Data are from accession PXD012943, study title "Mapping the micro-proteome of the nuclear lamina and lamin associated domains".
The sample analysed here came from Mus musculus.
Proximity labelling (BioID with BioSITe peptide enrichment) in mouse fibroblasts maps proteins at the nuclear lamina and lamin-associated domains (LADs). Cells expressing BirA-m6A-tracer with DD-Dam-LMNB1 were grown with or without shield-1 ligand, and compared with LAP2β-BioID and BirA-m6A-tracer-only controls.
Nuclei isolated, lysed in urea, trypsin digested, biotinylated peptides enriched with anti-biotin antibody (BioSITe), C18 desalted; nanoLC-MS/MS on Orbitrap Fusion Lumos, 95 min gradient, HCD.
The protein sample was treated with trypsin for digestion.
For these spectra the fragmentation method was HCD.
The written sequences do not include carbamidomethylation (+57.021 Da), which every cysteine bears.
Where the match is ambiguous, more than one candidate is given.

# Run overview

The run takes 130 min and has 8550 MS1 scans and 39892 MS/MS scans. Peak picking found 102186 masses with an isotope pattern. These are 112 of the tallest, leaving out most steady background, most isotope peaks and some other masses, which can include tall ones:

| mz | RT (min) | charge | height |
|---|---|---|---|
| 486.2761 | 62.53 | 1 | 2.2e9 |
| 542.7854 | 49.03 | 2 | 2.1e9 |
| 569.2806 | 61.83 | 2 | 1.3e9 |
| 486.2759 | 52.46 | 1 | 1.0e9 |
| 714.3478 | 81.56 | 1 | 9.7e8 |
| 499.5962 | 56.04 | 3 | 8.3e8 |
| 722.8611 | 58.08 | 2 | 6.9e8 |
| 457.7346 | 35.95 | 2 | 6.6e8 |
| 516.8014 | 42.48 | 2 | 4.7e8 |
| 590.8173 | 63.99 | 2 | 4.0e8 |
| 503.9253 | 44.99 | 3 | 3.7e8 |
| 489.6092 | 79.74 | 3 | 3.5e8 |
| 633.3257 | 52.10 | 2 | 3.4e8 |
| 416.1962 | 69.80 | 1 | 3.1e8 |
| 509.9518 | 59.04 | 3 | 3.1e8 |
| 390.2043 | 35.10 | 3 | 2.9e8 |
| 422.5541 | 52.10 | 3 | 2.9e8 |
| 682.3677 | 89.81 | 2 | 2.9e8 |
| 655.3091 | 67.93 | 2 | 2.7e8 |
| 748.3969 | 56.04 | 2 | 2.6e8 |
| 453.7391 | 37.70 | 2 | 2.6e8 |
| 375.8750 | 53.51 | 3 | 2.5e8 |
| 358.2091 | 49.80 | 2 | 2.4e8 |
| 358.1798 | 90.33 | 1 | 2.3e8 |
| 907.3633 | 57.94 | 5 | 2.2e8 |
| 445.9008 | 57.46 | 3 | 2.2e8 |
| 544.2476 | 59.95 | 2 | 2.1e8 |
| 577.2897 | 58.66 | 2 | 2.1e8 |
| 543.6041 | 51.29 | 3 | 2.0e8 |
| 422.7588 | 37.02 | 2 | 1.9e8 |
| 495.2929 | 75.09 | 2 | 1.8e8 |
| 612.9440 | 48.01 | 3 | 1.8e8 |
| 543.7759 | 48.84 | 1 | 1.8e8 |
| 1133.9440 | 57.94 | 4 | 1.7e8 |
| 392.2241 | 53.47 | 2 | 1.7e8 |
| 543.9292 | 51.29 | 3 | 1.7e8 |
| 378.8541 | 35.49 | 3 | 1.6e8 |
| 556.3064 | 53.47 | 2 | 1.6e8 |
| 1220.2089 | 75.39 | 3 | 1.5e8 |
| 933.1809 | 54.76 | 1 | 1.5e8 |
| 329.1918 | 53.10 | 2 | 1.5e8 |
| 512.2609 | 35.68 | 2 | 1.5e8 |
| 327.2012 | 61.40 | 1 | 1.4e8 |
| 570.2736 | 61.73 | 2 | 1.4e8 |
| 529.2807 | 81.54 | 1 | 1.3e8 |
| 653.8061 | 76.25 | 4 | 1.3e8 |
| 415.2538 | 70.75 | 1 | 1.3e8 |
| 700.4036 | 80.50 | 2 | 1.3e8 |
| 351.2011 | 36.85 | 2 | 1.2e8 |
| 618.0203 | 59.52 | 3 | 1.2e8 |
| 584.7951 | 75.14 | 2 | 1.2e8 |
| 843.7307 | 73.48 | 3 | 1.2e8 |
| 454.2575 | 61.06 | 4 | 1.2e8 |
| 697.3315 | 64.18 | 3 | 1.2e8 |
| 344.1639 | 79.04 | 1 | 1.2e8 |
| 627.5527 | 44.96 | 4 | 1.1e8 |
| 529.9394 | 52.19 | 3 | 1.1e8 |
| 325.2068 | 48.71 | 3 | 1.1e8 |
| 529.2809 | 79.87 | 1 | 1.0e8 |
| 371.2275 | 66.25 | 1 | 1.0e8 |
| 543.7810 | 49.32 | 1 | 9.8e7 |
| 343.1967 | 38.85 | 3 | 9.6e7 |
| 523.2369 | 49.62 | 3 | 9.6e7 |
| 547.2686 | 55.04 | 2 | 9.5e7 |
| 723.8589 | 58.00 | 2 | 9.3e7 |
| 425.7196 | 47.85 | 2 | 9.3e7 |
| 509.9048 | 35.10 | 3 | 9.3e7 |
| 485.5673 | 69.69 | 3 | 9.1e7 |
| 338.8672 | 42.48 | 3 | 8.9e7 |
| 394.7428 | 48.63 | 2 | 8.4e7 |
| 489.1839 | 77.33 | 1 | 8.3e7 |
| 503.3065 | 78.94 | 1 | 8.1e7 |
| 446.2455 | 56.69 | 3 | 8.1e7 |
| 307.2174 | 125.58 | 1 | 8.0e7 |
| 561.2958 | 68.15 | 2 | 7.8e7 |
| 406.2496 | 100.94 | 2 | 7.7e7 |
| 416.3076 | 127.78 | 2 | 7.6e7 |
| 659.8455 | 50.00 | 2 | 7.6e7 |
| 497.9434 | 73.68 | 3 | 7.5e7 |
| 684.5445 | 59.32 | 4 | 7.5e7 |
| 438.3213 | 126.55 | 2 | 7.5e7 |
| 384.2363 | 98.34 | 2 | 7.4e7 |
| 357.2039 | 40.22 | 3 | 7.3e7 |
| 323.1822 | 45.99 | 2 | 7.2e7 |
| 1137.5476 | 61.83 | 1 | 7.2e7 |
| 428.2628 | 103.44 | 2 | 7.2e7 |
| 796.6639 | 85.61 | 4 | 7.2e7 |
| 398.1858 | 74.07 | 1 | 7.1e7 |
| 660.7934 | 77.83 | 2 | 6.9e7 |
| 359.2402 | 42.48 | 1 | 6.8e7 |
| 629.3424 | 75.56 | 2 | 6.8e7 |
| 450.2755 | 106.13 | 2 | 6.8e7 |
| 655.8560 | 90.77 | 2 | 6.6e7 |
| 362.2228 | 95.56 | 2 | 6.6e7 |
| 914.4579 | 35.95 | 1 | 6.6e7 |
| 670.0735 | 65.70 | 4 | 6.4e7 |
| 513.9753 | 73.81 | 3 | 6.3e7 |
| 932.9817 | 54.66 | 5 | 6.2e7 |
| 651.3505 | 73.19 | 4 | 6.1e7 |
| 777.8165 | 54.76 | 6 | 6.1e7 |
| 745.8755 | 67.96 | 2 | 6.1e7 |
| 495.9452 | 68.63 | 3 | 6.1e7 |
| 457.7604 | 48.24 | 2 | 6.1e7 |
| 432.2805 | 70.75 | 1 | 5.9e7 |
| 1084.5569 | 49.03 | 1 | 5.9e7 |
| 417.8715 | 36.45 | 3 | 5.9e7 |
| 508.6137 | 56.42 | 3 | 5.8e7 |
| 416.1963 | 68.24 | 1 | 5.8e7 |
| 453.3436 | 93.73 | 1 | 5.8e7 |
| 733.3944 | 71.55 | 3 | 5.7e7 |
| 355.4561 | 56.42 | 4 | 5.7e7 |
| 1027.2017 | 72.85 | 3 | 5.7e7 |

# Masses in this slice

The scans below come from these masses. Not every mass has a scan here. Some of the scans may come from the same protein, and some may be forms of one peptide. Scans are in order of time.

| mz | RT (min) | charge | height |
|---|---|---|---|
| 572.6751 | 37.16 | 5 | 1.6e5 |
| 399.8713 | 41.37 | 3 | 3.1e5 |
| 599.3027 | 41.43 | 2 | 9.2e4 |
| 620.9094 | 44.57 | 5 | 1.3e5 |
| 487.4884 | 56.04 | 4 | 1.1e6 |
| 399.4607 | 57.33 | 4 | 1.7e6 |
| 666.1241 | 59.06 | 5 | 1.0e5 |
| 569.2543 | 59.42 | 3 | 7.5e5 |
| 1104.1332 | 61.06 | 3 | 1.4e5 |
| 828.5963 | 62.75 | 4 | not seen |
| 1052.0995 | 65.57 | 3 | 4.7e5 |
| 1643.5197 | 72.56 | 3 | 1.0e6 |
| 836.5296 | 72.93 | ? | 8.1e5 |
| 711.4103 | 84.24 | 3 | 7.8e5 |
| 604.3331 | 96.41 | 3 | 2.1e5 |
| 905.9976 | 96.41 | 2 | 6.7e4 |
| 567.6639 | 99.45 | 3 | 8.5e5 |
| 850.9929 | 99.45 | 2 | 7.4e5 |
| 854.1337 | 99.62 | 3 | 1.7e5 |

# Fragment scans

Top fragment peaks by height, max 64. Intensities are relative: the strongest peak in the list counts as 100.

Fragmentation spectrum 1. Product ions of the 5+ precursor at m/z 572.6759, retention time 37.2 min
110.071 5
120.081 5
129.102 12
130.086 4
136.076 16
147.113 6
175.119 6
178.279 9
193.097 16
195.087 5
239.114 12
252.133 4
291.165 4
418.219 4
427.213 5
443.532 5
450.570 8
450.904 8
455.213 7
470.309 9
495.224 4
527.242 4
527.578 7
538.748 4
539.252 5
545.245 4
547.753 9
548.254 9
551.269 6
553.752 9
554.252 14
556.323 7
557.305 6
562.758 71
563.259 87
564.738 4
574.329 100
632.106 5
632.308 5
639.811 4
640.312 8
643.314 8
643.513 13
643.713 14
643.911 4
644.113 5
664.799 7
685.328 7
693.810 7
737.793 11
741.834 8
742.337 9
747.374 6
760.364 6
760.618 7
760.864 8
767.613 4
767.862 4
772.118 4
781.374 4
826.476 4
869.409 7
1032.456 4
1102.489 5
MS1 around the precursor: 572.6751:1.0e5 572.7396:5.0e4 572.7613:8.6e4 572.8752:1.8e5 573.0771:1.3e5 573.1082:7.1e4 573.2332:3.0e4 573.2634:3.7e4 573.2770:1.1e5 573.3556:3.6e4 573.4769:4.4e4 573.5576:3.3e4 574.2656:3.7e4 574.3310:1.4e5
Fragment ions: 147.113 -> y1 +K, 291.165 -> y3 +GS, 685.328 -> y6 +HQE, 1102.489 -> y10, 664.799 -> y12++ +PE, 443.532 -> y12+++, 741.834 -> y14++ +PG, 527.242 -> y15+++ +P, 239.114 -> b2 +TH, 129.102 -> y1-H2O, 130.086 -> y1-NH3, 427.213 -> y8-H2O++, 632.308 -> b10-NH3++, 110.071 -> imm H, 527.578 -> y15+++ M+1, 742.337 -> y14++ M+1
Suggested sequence: THKWEQKENVPPGPEACSVHQEGSK (0.90)
From: LIM domain and actin-binding protein 1 (Lima1, Q9ERG0)

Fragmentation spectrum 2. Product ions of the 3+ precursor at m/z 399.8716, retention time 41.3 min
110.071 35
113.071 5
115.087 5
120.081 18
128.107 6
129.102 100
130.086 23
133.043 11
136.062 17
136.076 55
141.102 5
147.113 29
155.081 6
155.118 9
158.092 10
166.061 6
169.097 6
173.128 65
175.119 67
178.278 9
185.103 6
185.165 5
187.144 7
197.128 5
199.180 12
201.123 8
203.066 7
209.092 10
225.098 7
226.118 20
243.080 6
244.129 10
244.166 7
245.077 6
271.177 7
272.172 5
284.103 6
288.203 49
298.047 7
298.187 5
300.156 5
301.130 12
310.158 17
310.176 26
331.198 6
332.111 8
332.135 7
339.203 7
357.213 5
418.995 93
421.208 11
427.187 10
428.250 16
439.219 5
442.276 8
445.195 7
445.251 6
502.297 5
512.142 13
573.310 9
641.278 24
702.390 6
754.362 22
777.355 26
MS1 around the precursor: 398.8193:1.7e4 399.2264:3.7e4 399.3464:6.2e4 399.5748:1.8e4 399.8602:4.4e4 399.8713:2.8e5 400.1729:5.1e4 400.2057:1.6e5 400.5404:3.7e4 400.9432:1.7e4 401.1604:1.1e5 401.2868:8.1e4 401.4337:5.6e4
Fragment ions: 147.113 -> y1 +K, 310.176 -> y2 +Y, 439.219 -> y3 +E, 641.278 -> y5 +SD, 754.362 -> y6 +L, 201.123 -> b2 +TV, 129.102 -> y1-H2O, 130.086 -> y1-NH3, 421.208 -> y3-H2O, 173.128 -> a2, 332.111 -> int SDE, 357.213 -> int DKL, 445.195 -> int LSDE, 136.076 -> imm Y
Suggested sequence: TVDKLSDEYK (0.99)
From: CCAAT/enhancer-binding protein beta (Cebpb, P28033)

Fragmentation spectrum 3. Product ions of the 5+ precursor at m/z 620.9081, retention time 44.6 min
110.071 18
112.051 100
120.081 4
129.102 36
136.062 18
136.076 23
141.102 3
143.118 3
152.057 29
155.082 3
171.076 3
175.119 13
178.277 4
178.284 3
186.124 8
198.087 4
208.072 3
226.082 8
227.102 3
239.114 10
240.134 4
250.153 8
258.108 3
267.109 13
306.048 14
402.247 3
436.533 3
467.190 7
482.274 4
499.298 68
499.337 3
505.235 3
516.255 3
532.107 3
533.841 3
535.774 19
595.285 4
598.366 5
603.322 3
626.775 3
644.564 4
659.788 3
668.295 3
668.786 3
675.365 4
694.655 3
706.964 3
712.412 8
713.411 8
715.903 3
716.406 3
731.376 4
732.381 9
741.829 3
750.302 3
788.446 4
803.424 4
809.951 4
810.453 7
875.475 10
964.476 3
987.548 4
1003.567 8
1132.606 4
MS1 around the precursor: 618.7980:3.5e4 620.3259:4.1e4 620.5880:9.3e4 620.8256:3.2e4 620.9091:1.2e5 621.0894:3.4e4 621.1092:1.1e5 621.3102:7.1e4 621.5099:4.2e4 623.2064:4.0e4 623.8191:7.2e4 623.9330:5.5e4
Fragment ions: 175.119 -> y1 +R, 402.247 -> y3 +LN, 499.298 -> y4 +P, 250.153 -> y4++, 598.366 -> y5 +V, 712.412 -> y6 +N, 875.475 -> y7 +Y, 1003.567 -> y8 +K, 1132.606 -> y9 +E, 715.903 -> y12++ +GKI, 809.951 -> y14++ +TS, 267.109 -> b2 +HE, 467.190 -> b4 +AE, 595.285 -> b5 +K, 505.235 -> b9++, 626.775 -> b11++ +EN, 741.829 -> b13++ +TE, 482.274 -> y4-NH3, 668.295 -> b12-H2O++, 668.786 -> b12-NH3++, 239.114 -> a2, 110.071 -> imm H, 136.076 -> imm Y, 716.406 -> y12++ M+1, 810.453 -> y14++ M+1
Suggested sequence: HEAEKPETSENTETSGKIEKYNVPLNR (0.99)
From: LIM domain and actin-binding protein 1 (Lima1, Q9ERG0)

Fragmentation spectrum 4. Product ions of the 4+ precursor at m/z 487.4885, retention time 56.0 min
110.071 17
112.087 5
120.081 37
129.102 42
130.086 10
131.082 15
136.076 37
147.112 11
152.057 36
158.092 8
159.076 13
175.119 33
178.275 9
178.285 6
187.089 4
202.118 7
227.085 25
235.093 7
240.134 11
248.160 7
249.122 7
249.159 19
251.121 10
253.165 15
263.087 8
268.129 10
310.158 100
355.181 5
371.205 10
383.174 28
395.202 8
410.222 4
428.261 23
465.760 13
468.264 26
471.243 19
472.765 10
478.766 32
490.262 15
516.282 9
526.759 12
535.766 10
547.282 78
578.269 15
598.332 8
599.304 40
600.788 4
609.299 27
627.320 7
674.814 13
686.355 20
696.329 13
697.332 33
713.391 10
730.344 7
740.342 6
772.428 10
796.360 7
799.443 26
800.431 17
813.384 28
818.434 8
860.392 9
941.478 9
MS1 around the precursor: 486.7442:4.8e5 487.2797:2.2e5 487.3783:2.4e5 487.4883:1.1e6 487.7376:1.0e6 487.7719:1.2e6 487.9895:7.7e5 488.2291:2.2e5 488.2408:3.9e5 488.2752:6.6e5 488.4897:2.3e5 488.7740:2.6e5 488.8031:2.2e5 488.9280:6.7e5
Fragment ions: 147.112 -> y1 +K, 248.160 -> y2 +T, 490.262 -> y4 +NQ, 627.320 -> y5 +H, 813.384 -> y7 +GE, 941.478 -> y8 +K, 471.243 -> y8++, 535.766 -> y9++ +E, 609.299 -> y10++ +F, 674.814 -> y11++ +M, 740.342 -> y12++ +M, 468.264 -> b2 +LK(bio), 599.304 -> b3 +M, 730.344 -> b4 +M, 129.102 -> y1-H2O, 130.086 -> y1-NH3, 796.360 -> y7-NH3, 526.759 -> y9-H2O++, 600.788 -> y10-NH3++, 860.392 -> b5-NH3, 110.071 -> imm H, 120.081 -> imm F
Suggested sequence: LK(bio)MMFEKGEHNQTK (0.85)
From: LIM domain and actin-binding protein 1 (Lima1, Q9ERG0)

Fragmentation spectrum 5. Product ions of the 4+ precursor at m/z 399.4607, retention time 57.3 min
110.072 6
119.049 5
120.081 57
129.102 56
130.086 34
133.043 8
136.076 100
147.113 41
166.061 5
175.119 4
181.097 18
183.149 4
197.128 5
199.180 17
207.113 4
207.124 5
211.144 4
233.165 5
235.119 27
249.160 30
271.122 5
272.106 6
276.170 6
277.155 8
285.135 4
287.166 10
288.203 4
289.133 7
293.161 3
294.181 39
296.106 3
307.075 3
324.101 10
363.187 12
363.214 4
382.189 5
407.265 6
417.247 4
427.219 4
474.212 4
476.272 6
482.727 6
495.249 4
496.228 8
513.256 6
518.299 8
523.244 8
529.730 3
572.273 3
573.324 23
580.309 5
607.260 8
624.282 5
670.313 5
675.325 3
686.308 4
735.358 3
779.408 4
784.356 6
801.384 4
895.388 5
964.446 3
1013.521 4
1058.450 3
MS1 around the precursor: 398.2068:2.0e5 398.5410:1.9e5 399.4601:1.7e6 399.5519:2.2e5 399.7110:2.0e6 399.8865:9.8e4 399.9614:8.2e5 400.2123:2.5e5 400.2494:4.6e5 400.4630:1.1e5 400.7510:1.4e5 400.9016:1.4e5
Fragment ions: 147.113 -> y1 +K, 294.181 -> y2 +F, 407.265 -> y3 +L, 277.155 -> b2 +IY, 129.102 -> y1-H2O, 130.086 -> y1-NH3, 276.170 -> y2-H2O, 518.299 -> y4-NH3, 779.408 -> y6-NH3, 1013.521 -> y8-NH3, 249.160 -> a2, 207.124 -> int PH-CO, 235.119 -> int PH, 285.135 -> int HF, 289.133 -> int CK, 296.106 -> int YC-CO, 324.101 -> int YC, 363.214 -> int KPH, 382.189 -> int PHF, 496.228 -> int PHFN, 523.244 -> int CKPH, 110.072 -> imm H, 120.081 -> imm F, 133.043 -> imm C(cam), 136.076 -> imm Y
Suggested sequence: IYCKPHFNQLFK (0.90)
From: LIM domain and actin-binding protein 1 (Lima1, Q9ERG0)

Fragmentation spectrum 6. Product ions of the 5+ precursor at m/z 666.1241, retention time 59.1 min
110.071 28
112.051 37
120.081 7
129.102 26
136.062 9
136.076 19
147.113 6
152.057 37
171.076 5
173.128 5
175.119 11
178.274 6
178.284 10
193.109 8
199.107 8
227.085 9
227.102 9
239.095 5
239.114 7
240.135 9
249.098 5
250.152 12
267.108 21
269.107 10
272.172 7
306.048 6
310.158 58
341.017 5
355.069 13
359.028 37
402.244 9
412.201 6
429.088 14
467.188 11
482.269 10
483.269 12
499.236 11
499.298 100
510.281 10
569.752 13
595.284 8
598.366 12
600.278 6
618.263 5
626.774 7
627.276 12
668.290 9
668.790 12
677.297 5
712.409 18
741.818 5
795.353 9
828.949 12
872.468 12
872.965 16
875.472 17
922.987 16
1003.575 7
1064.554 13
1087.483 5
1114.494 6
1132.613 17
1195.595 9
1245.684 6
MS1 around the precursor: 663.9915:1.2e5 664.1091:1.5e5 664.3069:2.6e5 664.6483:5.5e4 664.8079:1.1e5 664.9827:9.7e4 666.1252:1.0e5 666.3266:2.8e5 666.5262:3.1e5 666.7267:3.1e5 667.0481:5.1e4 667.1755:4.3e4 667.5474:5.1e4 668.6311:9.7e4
Against scan 3, the neutral mass is about 226.08 Da heavier. Shared peaks include that scan's y3, y4, y4++, y5, y6, y7, y8 and y9. Moved by the same mass, divided by the ion's charge: that scan's y12++ to 828.949, y14++ to 922.987.
Fragment ions: 175.119 -> y1 +R, 402.244 -> y3 +LN, 499.298 -> y4 +P, 250.152 -> y4++, 598.366 -> y5 +V, 712.409 -> y6 +N, 875.472 -> y7 +Y, 1003.575 -> y8 +K, 1132.613 -> y9 +E, 1245.684 -> y10 +I, 828.949 -> y12++ +GK(bio), 872.468 -> y13++ +S, 922.987 -> y14++ +T, 267.108 -> b2 +HE, 467.188 -> b4 +AE, 595.284 -> b5 +K, 569.752 -> b10++, 626.774 -> b11++ +N, 677.297 -> b12++ +T, 741.818 -> b13++ +E, 482.269 -> y4-NH3, 249.098 -> b2-H2O, 618.263 -> b11-NH3++, 668.290 -> b12-H2O++, 668.790 -> b12-NH3++, 239.114 -> a2, 199.107 -> int PE-CO, 227.102 -> int PE, 412.201 -> int GK(bio), 499.236 -> int SGK(bio), 600.278 -> int TSGK(bio), 110.071 -> imm H, 136.076 -> imm Y, 872.965 -> y13++ M+1
Suggested sequence: HEAEKPETSENTETSGK(bio)IEKYNVPLNR (0.90)
From: LIM domain and actin-binding protein 1 (Lima1, Q9ERG0)

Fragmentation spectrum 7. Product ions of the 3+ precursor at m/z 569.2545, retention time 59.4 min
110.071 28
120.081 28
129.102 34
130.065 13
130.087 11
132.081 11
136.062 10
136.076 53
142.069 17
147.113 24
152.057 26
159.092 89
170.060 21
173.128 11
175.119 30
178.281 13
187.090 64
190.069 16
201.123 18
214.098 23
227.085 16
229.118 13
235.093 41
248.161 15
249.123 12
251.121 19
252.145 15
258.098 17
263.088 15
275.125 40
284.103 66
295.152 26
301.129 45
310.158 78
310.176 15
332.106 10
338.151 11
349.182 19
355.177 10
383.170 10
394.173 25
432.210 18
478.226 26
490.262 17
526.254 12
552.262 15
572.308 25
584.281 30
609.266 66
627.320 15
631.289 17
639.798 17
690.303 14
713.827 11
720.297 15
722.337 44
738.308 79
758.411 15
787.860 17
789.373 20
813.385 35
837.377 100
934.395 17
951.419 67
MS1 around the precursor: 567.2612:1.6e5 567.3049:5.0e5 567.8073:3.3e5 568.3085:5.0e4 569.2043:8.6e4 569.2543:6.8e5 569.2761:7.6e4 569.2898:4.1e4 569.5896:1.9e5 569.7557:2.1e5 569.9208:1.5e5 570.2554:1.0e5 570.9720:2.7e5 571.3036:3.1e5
Relative to scan 4, this peptide measures about 241.18 Da lighter. Recurring here: that scan's y1, y2, y4, y5 and y7.
Fragment ions: 147.113 -> y1 +K, 248.161 -> y2 +T, 490.262 -> y4 +NQ, 627.320 -> y5 +H, 813.385 -> y7 +GE, 584.281 -> y8++ +K(bio), 722.337 -> y10++ +FE, 787.860 -> y11++ +M, 263.088 -> b2 +MM, 129.102 -> y1-H2O, 130.087 -> y1-NH3, 639.798 -> y9-H2O++, 713.827 -> y10-NH3++, 235.093 -> a2, 110.071 -> imm H, 120.081 -> imm F
Suggested sequence: MMFEK(bio)GEHNQTK (0.90)
From: LIM domain and actin-binding protein 1 (Lima1, Q9ERG0)

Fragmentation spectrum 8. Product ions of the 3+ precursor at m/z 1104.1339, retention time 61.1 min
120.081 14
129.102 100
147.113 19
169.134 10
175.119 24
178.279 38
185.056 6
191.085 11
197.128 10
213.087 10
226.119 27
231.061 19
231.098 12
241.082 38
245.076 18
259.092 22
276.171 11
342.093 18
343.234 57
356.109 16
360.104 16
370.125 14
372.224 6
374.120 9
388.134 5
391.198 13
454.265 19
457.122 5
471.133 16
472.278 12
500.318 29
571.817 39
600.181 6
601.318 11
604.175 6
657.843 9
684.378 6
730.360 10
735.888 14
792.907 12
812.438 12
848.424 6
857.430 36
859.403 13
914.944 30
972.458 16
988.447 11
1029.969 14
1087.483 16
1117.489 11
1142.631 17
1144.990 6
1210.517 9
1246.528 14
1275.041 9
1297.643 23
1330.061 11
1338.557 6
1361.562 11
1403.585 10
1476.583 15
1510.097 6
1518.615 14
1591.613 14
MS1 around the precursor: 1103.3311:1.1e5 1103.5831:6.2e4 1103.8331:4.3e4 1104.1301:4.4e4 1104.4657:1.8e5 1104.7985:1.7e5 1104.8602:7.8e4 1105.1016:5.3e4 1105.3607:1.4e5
Fragment ions: 175.119 -> y1 +R, 1142.631 -> y9, 571.817 -> y9++, 657.843 -> y11++ +GD, 735.888 -> y13++ +GV, 792.907 -> y14++ +N, 857.430 -> y15++ +E, 914.944 -> y16++ +D, 972.458 -> y17++ +D, 1029.969 -> y18++ +D, 1087.483 -> y19++ +D, 1144.990 -> y20++ +D, 1338.557 -> y23++ +EEE, 276.171 -> b2 +FK, 391.198 -> b3 +D, 684.378 -> y5-NH3, 812.438 -> y6-NH3, 1297.643 -> y11-NH3, 848.424 -> y15-H2O++, 342.093 -> int DDE-H2O, 356.109 -> int DEE-H2O, 360.104 -> int DDE, 370.125 -> int EEE-H2O, 374.120 -> int DEE, 388.134 -> int EEE, 120.081 -> imm F
Suggested sequence: FKDDEEEEDDDDDENGVGDAELQEQLRR (0.98)
From: Zinc finger CCHC domain-containing protein 8 (Zcchc8, Q9CYA6)

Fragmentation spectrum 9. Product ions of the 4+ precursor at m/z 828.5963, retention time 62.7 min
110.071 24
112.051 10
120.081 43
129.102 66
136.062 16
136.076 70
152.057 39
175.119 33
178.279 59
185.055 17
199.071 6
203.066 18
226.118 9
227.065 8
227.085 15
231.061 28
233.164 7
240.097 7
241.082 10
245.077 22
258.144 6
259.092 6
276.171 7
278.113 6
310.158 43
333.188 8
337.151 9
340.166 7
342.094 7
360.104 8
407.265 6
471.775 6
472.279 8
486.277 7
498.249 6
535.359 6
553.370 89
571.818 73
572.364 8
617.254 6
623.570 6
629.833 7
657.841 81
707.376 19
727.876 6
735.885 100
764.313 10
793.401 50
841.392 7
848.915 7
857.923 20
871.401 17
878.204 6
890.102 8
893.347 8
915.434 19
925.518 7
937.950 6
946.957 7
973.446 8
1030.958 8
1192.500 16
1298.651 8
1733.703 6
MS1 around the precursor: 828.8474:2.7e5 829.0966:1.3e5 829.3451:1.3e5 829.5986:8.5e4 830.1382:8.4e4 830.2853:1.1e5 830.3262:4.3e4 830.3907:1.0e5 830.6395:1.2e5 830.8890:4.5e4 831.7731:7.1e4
Against scan 8, this peptide measures about 0.98 Da heavier. The peaks in common include scan 8's b2, y1, y9++, y11++ and y13++. Moved by the same mass, divided by the ion's charge: scan 8's y14++ to 793.401, y15++ to 857.923, y16++ to 915.434.
Fragment ions: 175.119 -> y1 +R, 572.364 -> y4 +QLR, 471.775 -> y7++ +LQE, 571.818 -> y9++ +AE, 657.841 -> y11++ +GD, 707.376 -> y12++ +V, 735.885 -> y13++ +G, 793.401 -> y14++ +N(deam), 857.923 -> y15++ +E, 915.434 -> y16++ +D, 276.171 -> b2 +FK, 764.313 -> b6, 893.347 -> b7 +E, 925.518 -> y7-NH3, 848.915 -> y15-H2O++, 617.254 -> b5-H2O, 342.094 -> int DDE-H2O, 360.104 -> int DDE, 120.081 -> imm F, 472.279 -> y7++ M+1
Suggested sequence: FKDDEEEEDDDDDEN(deam)GVGDAELQEQLRR (0.90)
From: Zinc finger CCHC domain-containing protein 8 (Zcchc8, Q9CYA6)

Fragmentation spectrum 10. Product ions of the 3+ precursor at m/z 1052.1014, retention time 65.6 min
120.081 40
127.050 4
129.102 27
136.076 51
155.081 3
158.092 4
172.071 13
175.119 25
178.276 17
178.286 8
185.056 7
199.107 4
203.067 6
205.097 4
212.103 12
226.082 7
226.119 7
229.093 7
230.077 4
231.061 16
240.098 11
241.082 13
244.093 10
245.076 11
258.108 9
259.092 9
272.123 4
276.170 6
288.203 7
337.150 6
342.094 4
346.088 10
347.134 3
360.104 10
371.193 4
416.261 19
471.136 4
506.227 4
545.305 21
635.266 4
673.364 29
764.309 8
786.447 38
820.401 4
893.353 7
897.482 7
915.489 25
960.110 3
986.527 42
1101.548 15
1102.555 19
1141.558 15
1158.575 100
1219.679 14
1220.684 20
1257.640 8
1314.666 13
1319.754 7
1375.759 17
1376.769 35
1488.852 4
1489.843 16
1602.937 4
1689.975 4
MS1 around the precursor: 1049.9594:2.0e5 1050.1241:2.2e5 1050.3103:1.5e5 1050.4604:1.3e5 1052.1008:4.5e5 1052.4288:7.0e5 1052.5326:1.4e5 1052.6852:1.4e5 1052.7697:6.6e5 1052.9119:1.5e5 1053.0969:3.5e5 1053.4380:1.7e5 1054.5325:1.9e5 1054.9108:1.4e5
Relative to scan 8, the neutral mass is about 156.10 Da lighter. The peaks in common include scan 8's b2 and y1. Moved by the same mass: that scan's y9 to 986.527 (y8 here).
Fragment ions: 175.119 -> y1 +R, 288.203 -> y2 +L, 416.261 -> y3 +Q, 545.305 -> y4 +E, 673.364 -> y5 +Q, 786.447 -> y6 +L, 915.489 -> y7 +E, 986.527 -> y8 +A, 1101.548 -> y9 +D, 1158.575 -> y10 +G, 1257.640 -> y11 +V, 1314.666 -> y12 +G, 276.170 -> b2 +FK, 506.227 -> b4 +DD, 635.266 -> b5 +E, 764.309 -> b6 +E, 893.353 -> b7 +E, 158.092 -> y1-NH3, 897.482 -> y7-H2O, 1141.558 -> y10-NH3, 172.071 -> int NG, 203.067 -> int DD-CO, 226.082 -> int EN-H2O, 231.061 -> int DD, 240.098 -> int QE-H2O, 241.082 -> int EE-H2O, 244.093 -> int EN, 245.076 -> int DE, 258.108 -> int QE, 259.092 -> int EE, 272.123 -> int VGD, 342.094 -> int DDE-H2O, 346.088 -> int DDD, 360.104 -> int DDE, 371.193 -> int ELQ, 120.081 -> imm F, 1102.555 -> y9 M+1
Suggested sequence: FKDDEEEEDDDDDENGVGDAELQEQLR (0.99)
From: Zinc finger CCHC domain-containing protein 8 (Zcchc8, Q9CYA6)

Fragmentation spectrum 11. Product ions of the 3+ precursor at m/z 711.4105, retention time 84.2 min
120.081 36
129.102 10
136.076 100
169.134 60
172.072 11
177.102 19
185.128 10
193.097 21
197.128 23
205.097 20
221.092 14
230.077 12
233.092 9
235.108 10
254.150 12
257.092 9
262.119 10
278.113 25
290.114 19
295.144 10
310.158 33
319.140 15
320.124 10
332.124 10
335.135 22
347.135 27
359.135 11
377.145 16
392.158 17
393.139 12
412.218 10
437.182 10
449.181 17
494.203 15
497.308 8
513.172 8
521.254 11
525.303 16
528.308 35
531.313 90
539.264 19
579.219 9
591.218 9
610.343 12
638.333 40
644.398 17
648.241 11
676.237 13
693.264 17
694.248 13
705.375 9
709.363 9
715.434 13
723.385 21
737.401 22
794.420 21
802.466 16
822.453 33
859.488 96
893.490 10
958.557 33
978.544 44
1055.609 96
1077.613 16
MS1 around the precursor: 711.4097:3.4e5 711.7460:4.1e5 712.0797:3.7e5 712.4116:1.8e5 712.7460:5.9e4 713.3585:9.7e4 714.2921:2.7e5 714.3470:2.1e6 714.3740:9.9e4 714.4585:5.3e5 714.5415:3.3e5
Fragment ions: 531.313 -> y5, 644.398 -> y6 +L, 715.434 -> y7 +A, 802.466 -> y8 +S, 859.488 -> y9 +G, 958.557 -> y10 +V, 1055.609 -> y11 +P, 528.308 -> y11++, 185.128 -> b2 +IA, 723.385 -> b5 +PSK(bio), 822.453 -> b6 +V, 978.544 -> b8 +VG, 1077.613 -> b9 +V, 129.102 -> y1-H2O, 705.375 -> b5-H2O, 254.150 -> int GVP, 412.218 -> int PVGSA, 521.254 -> int PSK(bio)-H2O, 525.303 -> int PVGSAL, 539.264 -> int PSK(bio), 638.333 -> int PSK(bio)V, 737.401 -> int PSK(bio)VV, 794.420 -> int PSK(bio)VVG
Suggested sequence: IAPSK(bio)VVGVPVGSALPSTVK (0.90)
From: YEATS domain-containing protein 2 (Yeats2, Q3TUF7)

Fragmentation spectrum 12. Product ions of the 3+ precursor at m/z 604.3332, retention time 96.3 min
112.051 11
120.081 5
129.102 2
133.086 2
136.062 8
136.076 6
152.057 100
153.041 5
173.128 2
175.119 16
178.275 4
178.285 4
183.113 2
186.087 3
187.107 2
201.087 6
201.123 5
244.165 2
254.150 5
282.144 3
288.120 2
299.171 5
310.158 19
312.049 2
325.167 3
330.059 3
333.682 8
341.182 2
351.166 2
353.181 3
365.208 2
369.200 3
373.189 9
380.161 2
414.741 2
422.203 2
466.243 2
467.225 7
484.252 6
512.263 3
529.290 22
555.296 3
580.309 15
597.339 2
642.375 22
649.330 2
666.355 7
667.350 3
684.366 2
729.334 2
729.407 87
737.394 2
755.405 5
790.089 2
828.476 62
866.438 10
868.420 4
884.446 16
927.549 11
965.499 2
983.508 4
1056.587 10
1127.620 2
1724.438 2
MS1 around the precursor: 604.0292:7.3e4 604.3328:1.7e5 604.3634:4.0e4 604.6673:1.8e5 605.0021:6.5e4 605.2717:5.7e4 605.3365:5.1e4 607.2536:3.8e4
Fragment ions: 175.119 -> y1 +R, 529.290 -> y2 +K(bio), 642.375 -> y3 +L, 729.407 -> y4 +S, 365.208 -> y4++, 828.476 -> y5 +V, 414.741 -> y5++, 927.549 -> y6 +V, 1056.587 -> y7 +E, 1127.620 -> y8 +A, 186.087 -> b2 +QG, 299.171 -> b3 +I, 484.252 -> b5 +AN, 597.339 -> b6 +L, 684.366 -> b7 +S, 755.405 -> b8 +A, 884.446 -> b9 +E, 983.508 -> b10 +V, 512.263 -> y2-NH3, 282.144 -> b3-NH3, 353.181 -> b4-NH3, 466.243 -> b5-H2O, 467.225 -> b5-NH3, 580.309 -> b6-NH3, 666.355 -> b7-H2O, 737.394 -> b8-H2O, 866.438 -> b9-H2O, 965.499 -> b10-H2O, 173.128 -> int LS-CO, 183.113 -> int LS-H2O, 187.107 -> int VS, 201.087 -> int AE, 201.123 -> int LS, 288.120 -> int SAE, 555.296 -> int SLK(bio)
Suggested sequence: QGIANLSAEVVSLK(bio)R (0.90)
From: Nuclear factor interleukin-3-regulated protein (Nfil3, O08750)

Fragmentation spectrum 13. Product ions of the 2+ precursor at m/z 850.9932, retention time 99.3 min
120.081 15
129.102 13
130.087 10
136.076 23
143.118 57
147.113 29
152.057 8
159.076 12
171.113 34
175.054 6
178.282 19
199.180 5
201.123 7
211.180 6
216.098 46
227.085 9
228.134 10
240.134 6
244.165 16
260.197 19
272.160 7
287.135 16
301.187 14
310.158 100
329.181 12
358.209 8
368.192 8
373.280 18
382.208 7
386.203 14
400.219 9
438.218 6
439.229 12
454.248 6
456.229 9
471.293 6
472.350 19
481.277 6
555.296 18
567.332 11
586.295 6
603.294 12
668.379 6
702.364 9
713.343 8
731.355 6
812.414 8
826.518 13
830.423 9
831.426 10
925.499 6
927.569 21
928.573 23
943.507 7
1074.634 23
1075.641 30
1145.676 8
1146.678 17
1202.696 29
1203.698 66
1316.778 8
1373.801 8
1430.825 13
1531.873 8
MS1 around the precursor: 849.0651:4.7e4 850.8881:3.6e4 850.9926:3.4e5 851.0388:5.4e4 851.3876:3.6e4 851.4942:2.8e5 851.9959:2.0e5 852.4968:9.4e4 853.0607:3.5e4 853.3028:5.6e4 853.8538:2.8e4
Fragment ions: 147.113 -> y1 +K, 260.197 -> y2 +I, 373.280 -> y3 +I, 472.350 -> y4 +V, 826.518 -> y5 +K(bio), 927.569 -> y6 +T, 1074.634 -> y7 +F, 1145.676 -> y8 +A, 1202.696 -> y9 +G, 171.113 -> b2 +AV, 272.160 -> b3 +T, 329.181 -> b4 +G, 386.203 -> b5 +G, 129.102 -> y1-H2O, 130.087 -> y1-NH3, 368.192 -> b5-H2O, 481.277 -> b6-H2O, 143.118 -> a2, 244.165 -> a3, 301.187 -> a4, 358.209 -> a5, 216.098 -> int TGG, 228.134 -> int GGL, 555.296 -> int TK(bio)V, 567.332 -> int K(bio)VI, 603.294 -> int FTK(bio), 668.379 -> int TK(bio)VI, 702.364 -> int FTK(bio)V, 120.081 -> imm F, 928.573 -> y6 M+1, 1075.641 -> y7 M+1
Suggested sequence: AVTGGLGAFTK(bio)VIIK (0.90)
From: YEATS domain-containing protein 2 (Yeats2, Q3TUF7)

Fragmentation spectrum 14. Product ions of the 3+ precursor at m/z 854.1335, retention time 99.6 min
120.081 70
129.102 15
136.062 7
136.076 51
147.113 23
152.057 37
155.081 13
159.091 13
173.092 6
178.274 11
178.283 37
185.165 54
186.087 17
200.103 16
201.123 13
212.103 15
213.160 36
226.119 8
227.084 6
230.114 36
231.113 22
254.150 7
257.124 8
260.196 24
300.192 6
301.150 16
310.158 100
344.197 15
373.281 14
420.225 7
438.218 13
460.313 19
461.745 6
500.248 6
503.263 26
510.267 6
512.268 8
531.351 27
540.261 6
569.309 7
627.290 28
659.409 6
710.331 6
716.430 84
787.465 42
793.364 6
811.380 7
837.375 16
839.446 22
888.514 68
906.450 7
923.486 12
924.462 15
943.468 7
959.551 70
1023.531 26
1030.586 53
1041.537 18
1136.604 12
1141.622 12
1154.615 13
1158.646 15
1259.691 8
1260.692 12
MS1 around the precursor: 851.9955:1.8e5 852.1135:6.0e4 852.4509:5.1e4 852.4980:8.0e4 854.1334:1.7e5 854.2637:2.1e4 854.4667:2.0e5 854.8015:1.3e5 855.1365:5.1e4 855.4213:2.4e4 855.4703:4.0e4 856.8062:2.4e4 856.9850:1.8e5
Fragment ions: 147.113 -> y1 +K, 260.196 -> y2 +L, 373.281 -> y3 +L, 460.313 -> y4 +S, 531.351 -> y5 +A, 659.409 -> y6 +Q, 716.430 -> y7 +G, 787.465 -> y8 +A, 888.514 -> y9 +T, 959.551 -> y10 +A, 1030.586 -> y11 +A, 1158.646 -> y12 +Q, 1259.691 -> y13 +T, 213.160 -> b2 +VI, 300.192 -> b3 +S, 839.446 -> b6 +GQK(bio), 420.225 -> b6++, 1041.537 -> b8 +TT, 1154.615 -> b9 +L, 129.102 -> y1-H2O, 1141.622 -> y12-NH3, 461.745 -> b7-H2O++, 1023.531 -> b8-H2O, 512.268 -> b8-H2O++, 1136.604 -> b9-H2O, 185.165 -> a2, 155.081 -> int AT-H2O, 173.092 -> int AT, 186.087 -> int GQ, 200.103 -> int QA, 201.123 -> int IS, 212.103 -> int TQ-H2O, 230.114 -> int TQ, 257.124 -> int AGQ, 301.150 -> int TQA, 540.261 -> int GQK(bio), 627.290 -> int SGQK(bio), 120.081 -> imm F
Suggested sequence: VISGQK(bio)TTLFTQAATAGQASLLK (0.90)
From: YEATS domain-containing protein 2 (Yeats2, Q3TUF7)

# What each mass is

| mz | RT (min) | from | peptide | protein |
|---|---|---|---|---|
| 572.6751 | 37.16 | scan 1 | THKWEQKENVPPGPEACSVHQEGSK | Lima1 |
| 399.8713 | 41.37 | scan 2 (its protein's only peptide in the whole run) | TVDKLSDEYK | Cebpb (rests on one peptide) |
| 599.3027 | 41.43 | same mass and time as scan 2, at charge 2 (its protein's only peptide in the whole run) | TVDKLSDEYK | Cebpb (rests on one peptide) |
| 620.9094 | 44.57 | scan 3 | HEAEKPETSENTETSGKIEKYNVPLNR | Lima1 |
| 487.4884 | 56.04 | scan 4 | LK(bio)MMFEKGEHNQTK | Lima1 |
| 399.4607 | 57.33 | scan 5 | IYCKPHFNQLFK | Lima1 |
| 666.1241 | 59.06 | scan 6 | HEAEKPETSENTETSGK(bio)IEKYNVPLNR | Lima1 |
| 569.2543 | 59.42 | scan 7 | MMFEK(bio)GEHNQTK | Lima1 |
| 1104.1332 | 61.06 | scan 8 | FKDDEEEEDDDDDENGVGDAELQEQLRR | Zcchc8 |
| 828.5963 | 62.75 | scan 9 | FKDDEEEEDDDDDEN(deam)GVGDAELQEQLRR | Zcchc8 |
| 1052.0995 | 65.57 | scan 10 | FKDDEEEEDDDDDENGVGDAELQEQLR | Zcchc8 |
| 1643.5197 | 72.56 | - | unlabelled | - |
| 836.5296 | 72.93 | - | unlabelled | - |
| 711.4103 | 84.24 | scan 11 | IAPSK(bio)VVGVPVGSALPSTVK | Yeats2 |
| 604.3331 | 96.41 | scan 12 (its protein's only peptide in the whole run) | QGIANLSAEVVSLK(bio)R | Nfil3 (rests on one peptide) |
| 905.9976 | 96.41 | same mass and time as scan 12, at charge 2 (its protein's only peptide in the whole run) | QGIANLSAEVVSLK(bio)R | Nfil3 (rests on one peptide) |
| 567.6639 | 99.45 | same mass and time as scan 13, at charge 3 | AVTGGLGAFTK(bio)VIIK | Yeats2 |
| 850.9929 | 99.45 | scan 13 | AVTGGLGAFTK(bio)VIIK | Yeats2 |
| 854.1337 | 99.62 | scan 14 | VISGQK(bio)TTLFTQAATAGQASLLK | Yeats2 |

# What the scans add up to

- Scans 1, 3, 4, 5, 6 and 7: 5 peptides of LIM domain and actin-binding protein 1 (Lima1, Q9ERG0). These scans cover residues 170-210, 298-322 and 434-445 of its 753 residues.
- Scans 8, 9 and 10: 2 peptides of Zinc finger CCHC domain-containing protein 8 (Zcchc8, Q9CYA6). These scans cover residues 31-58 of its 709 residues.
- Scans 11, 13 and 14: 3 peptides of YEATS domain-containing protein 2 (Yeats2, Q3TUF7). These scans cover residues 576-590, 643-662 and 886-908 of its 1407 residues.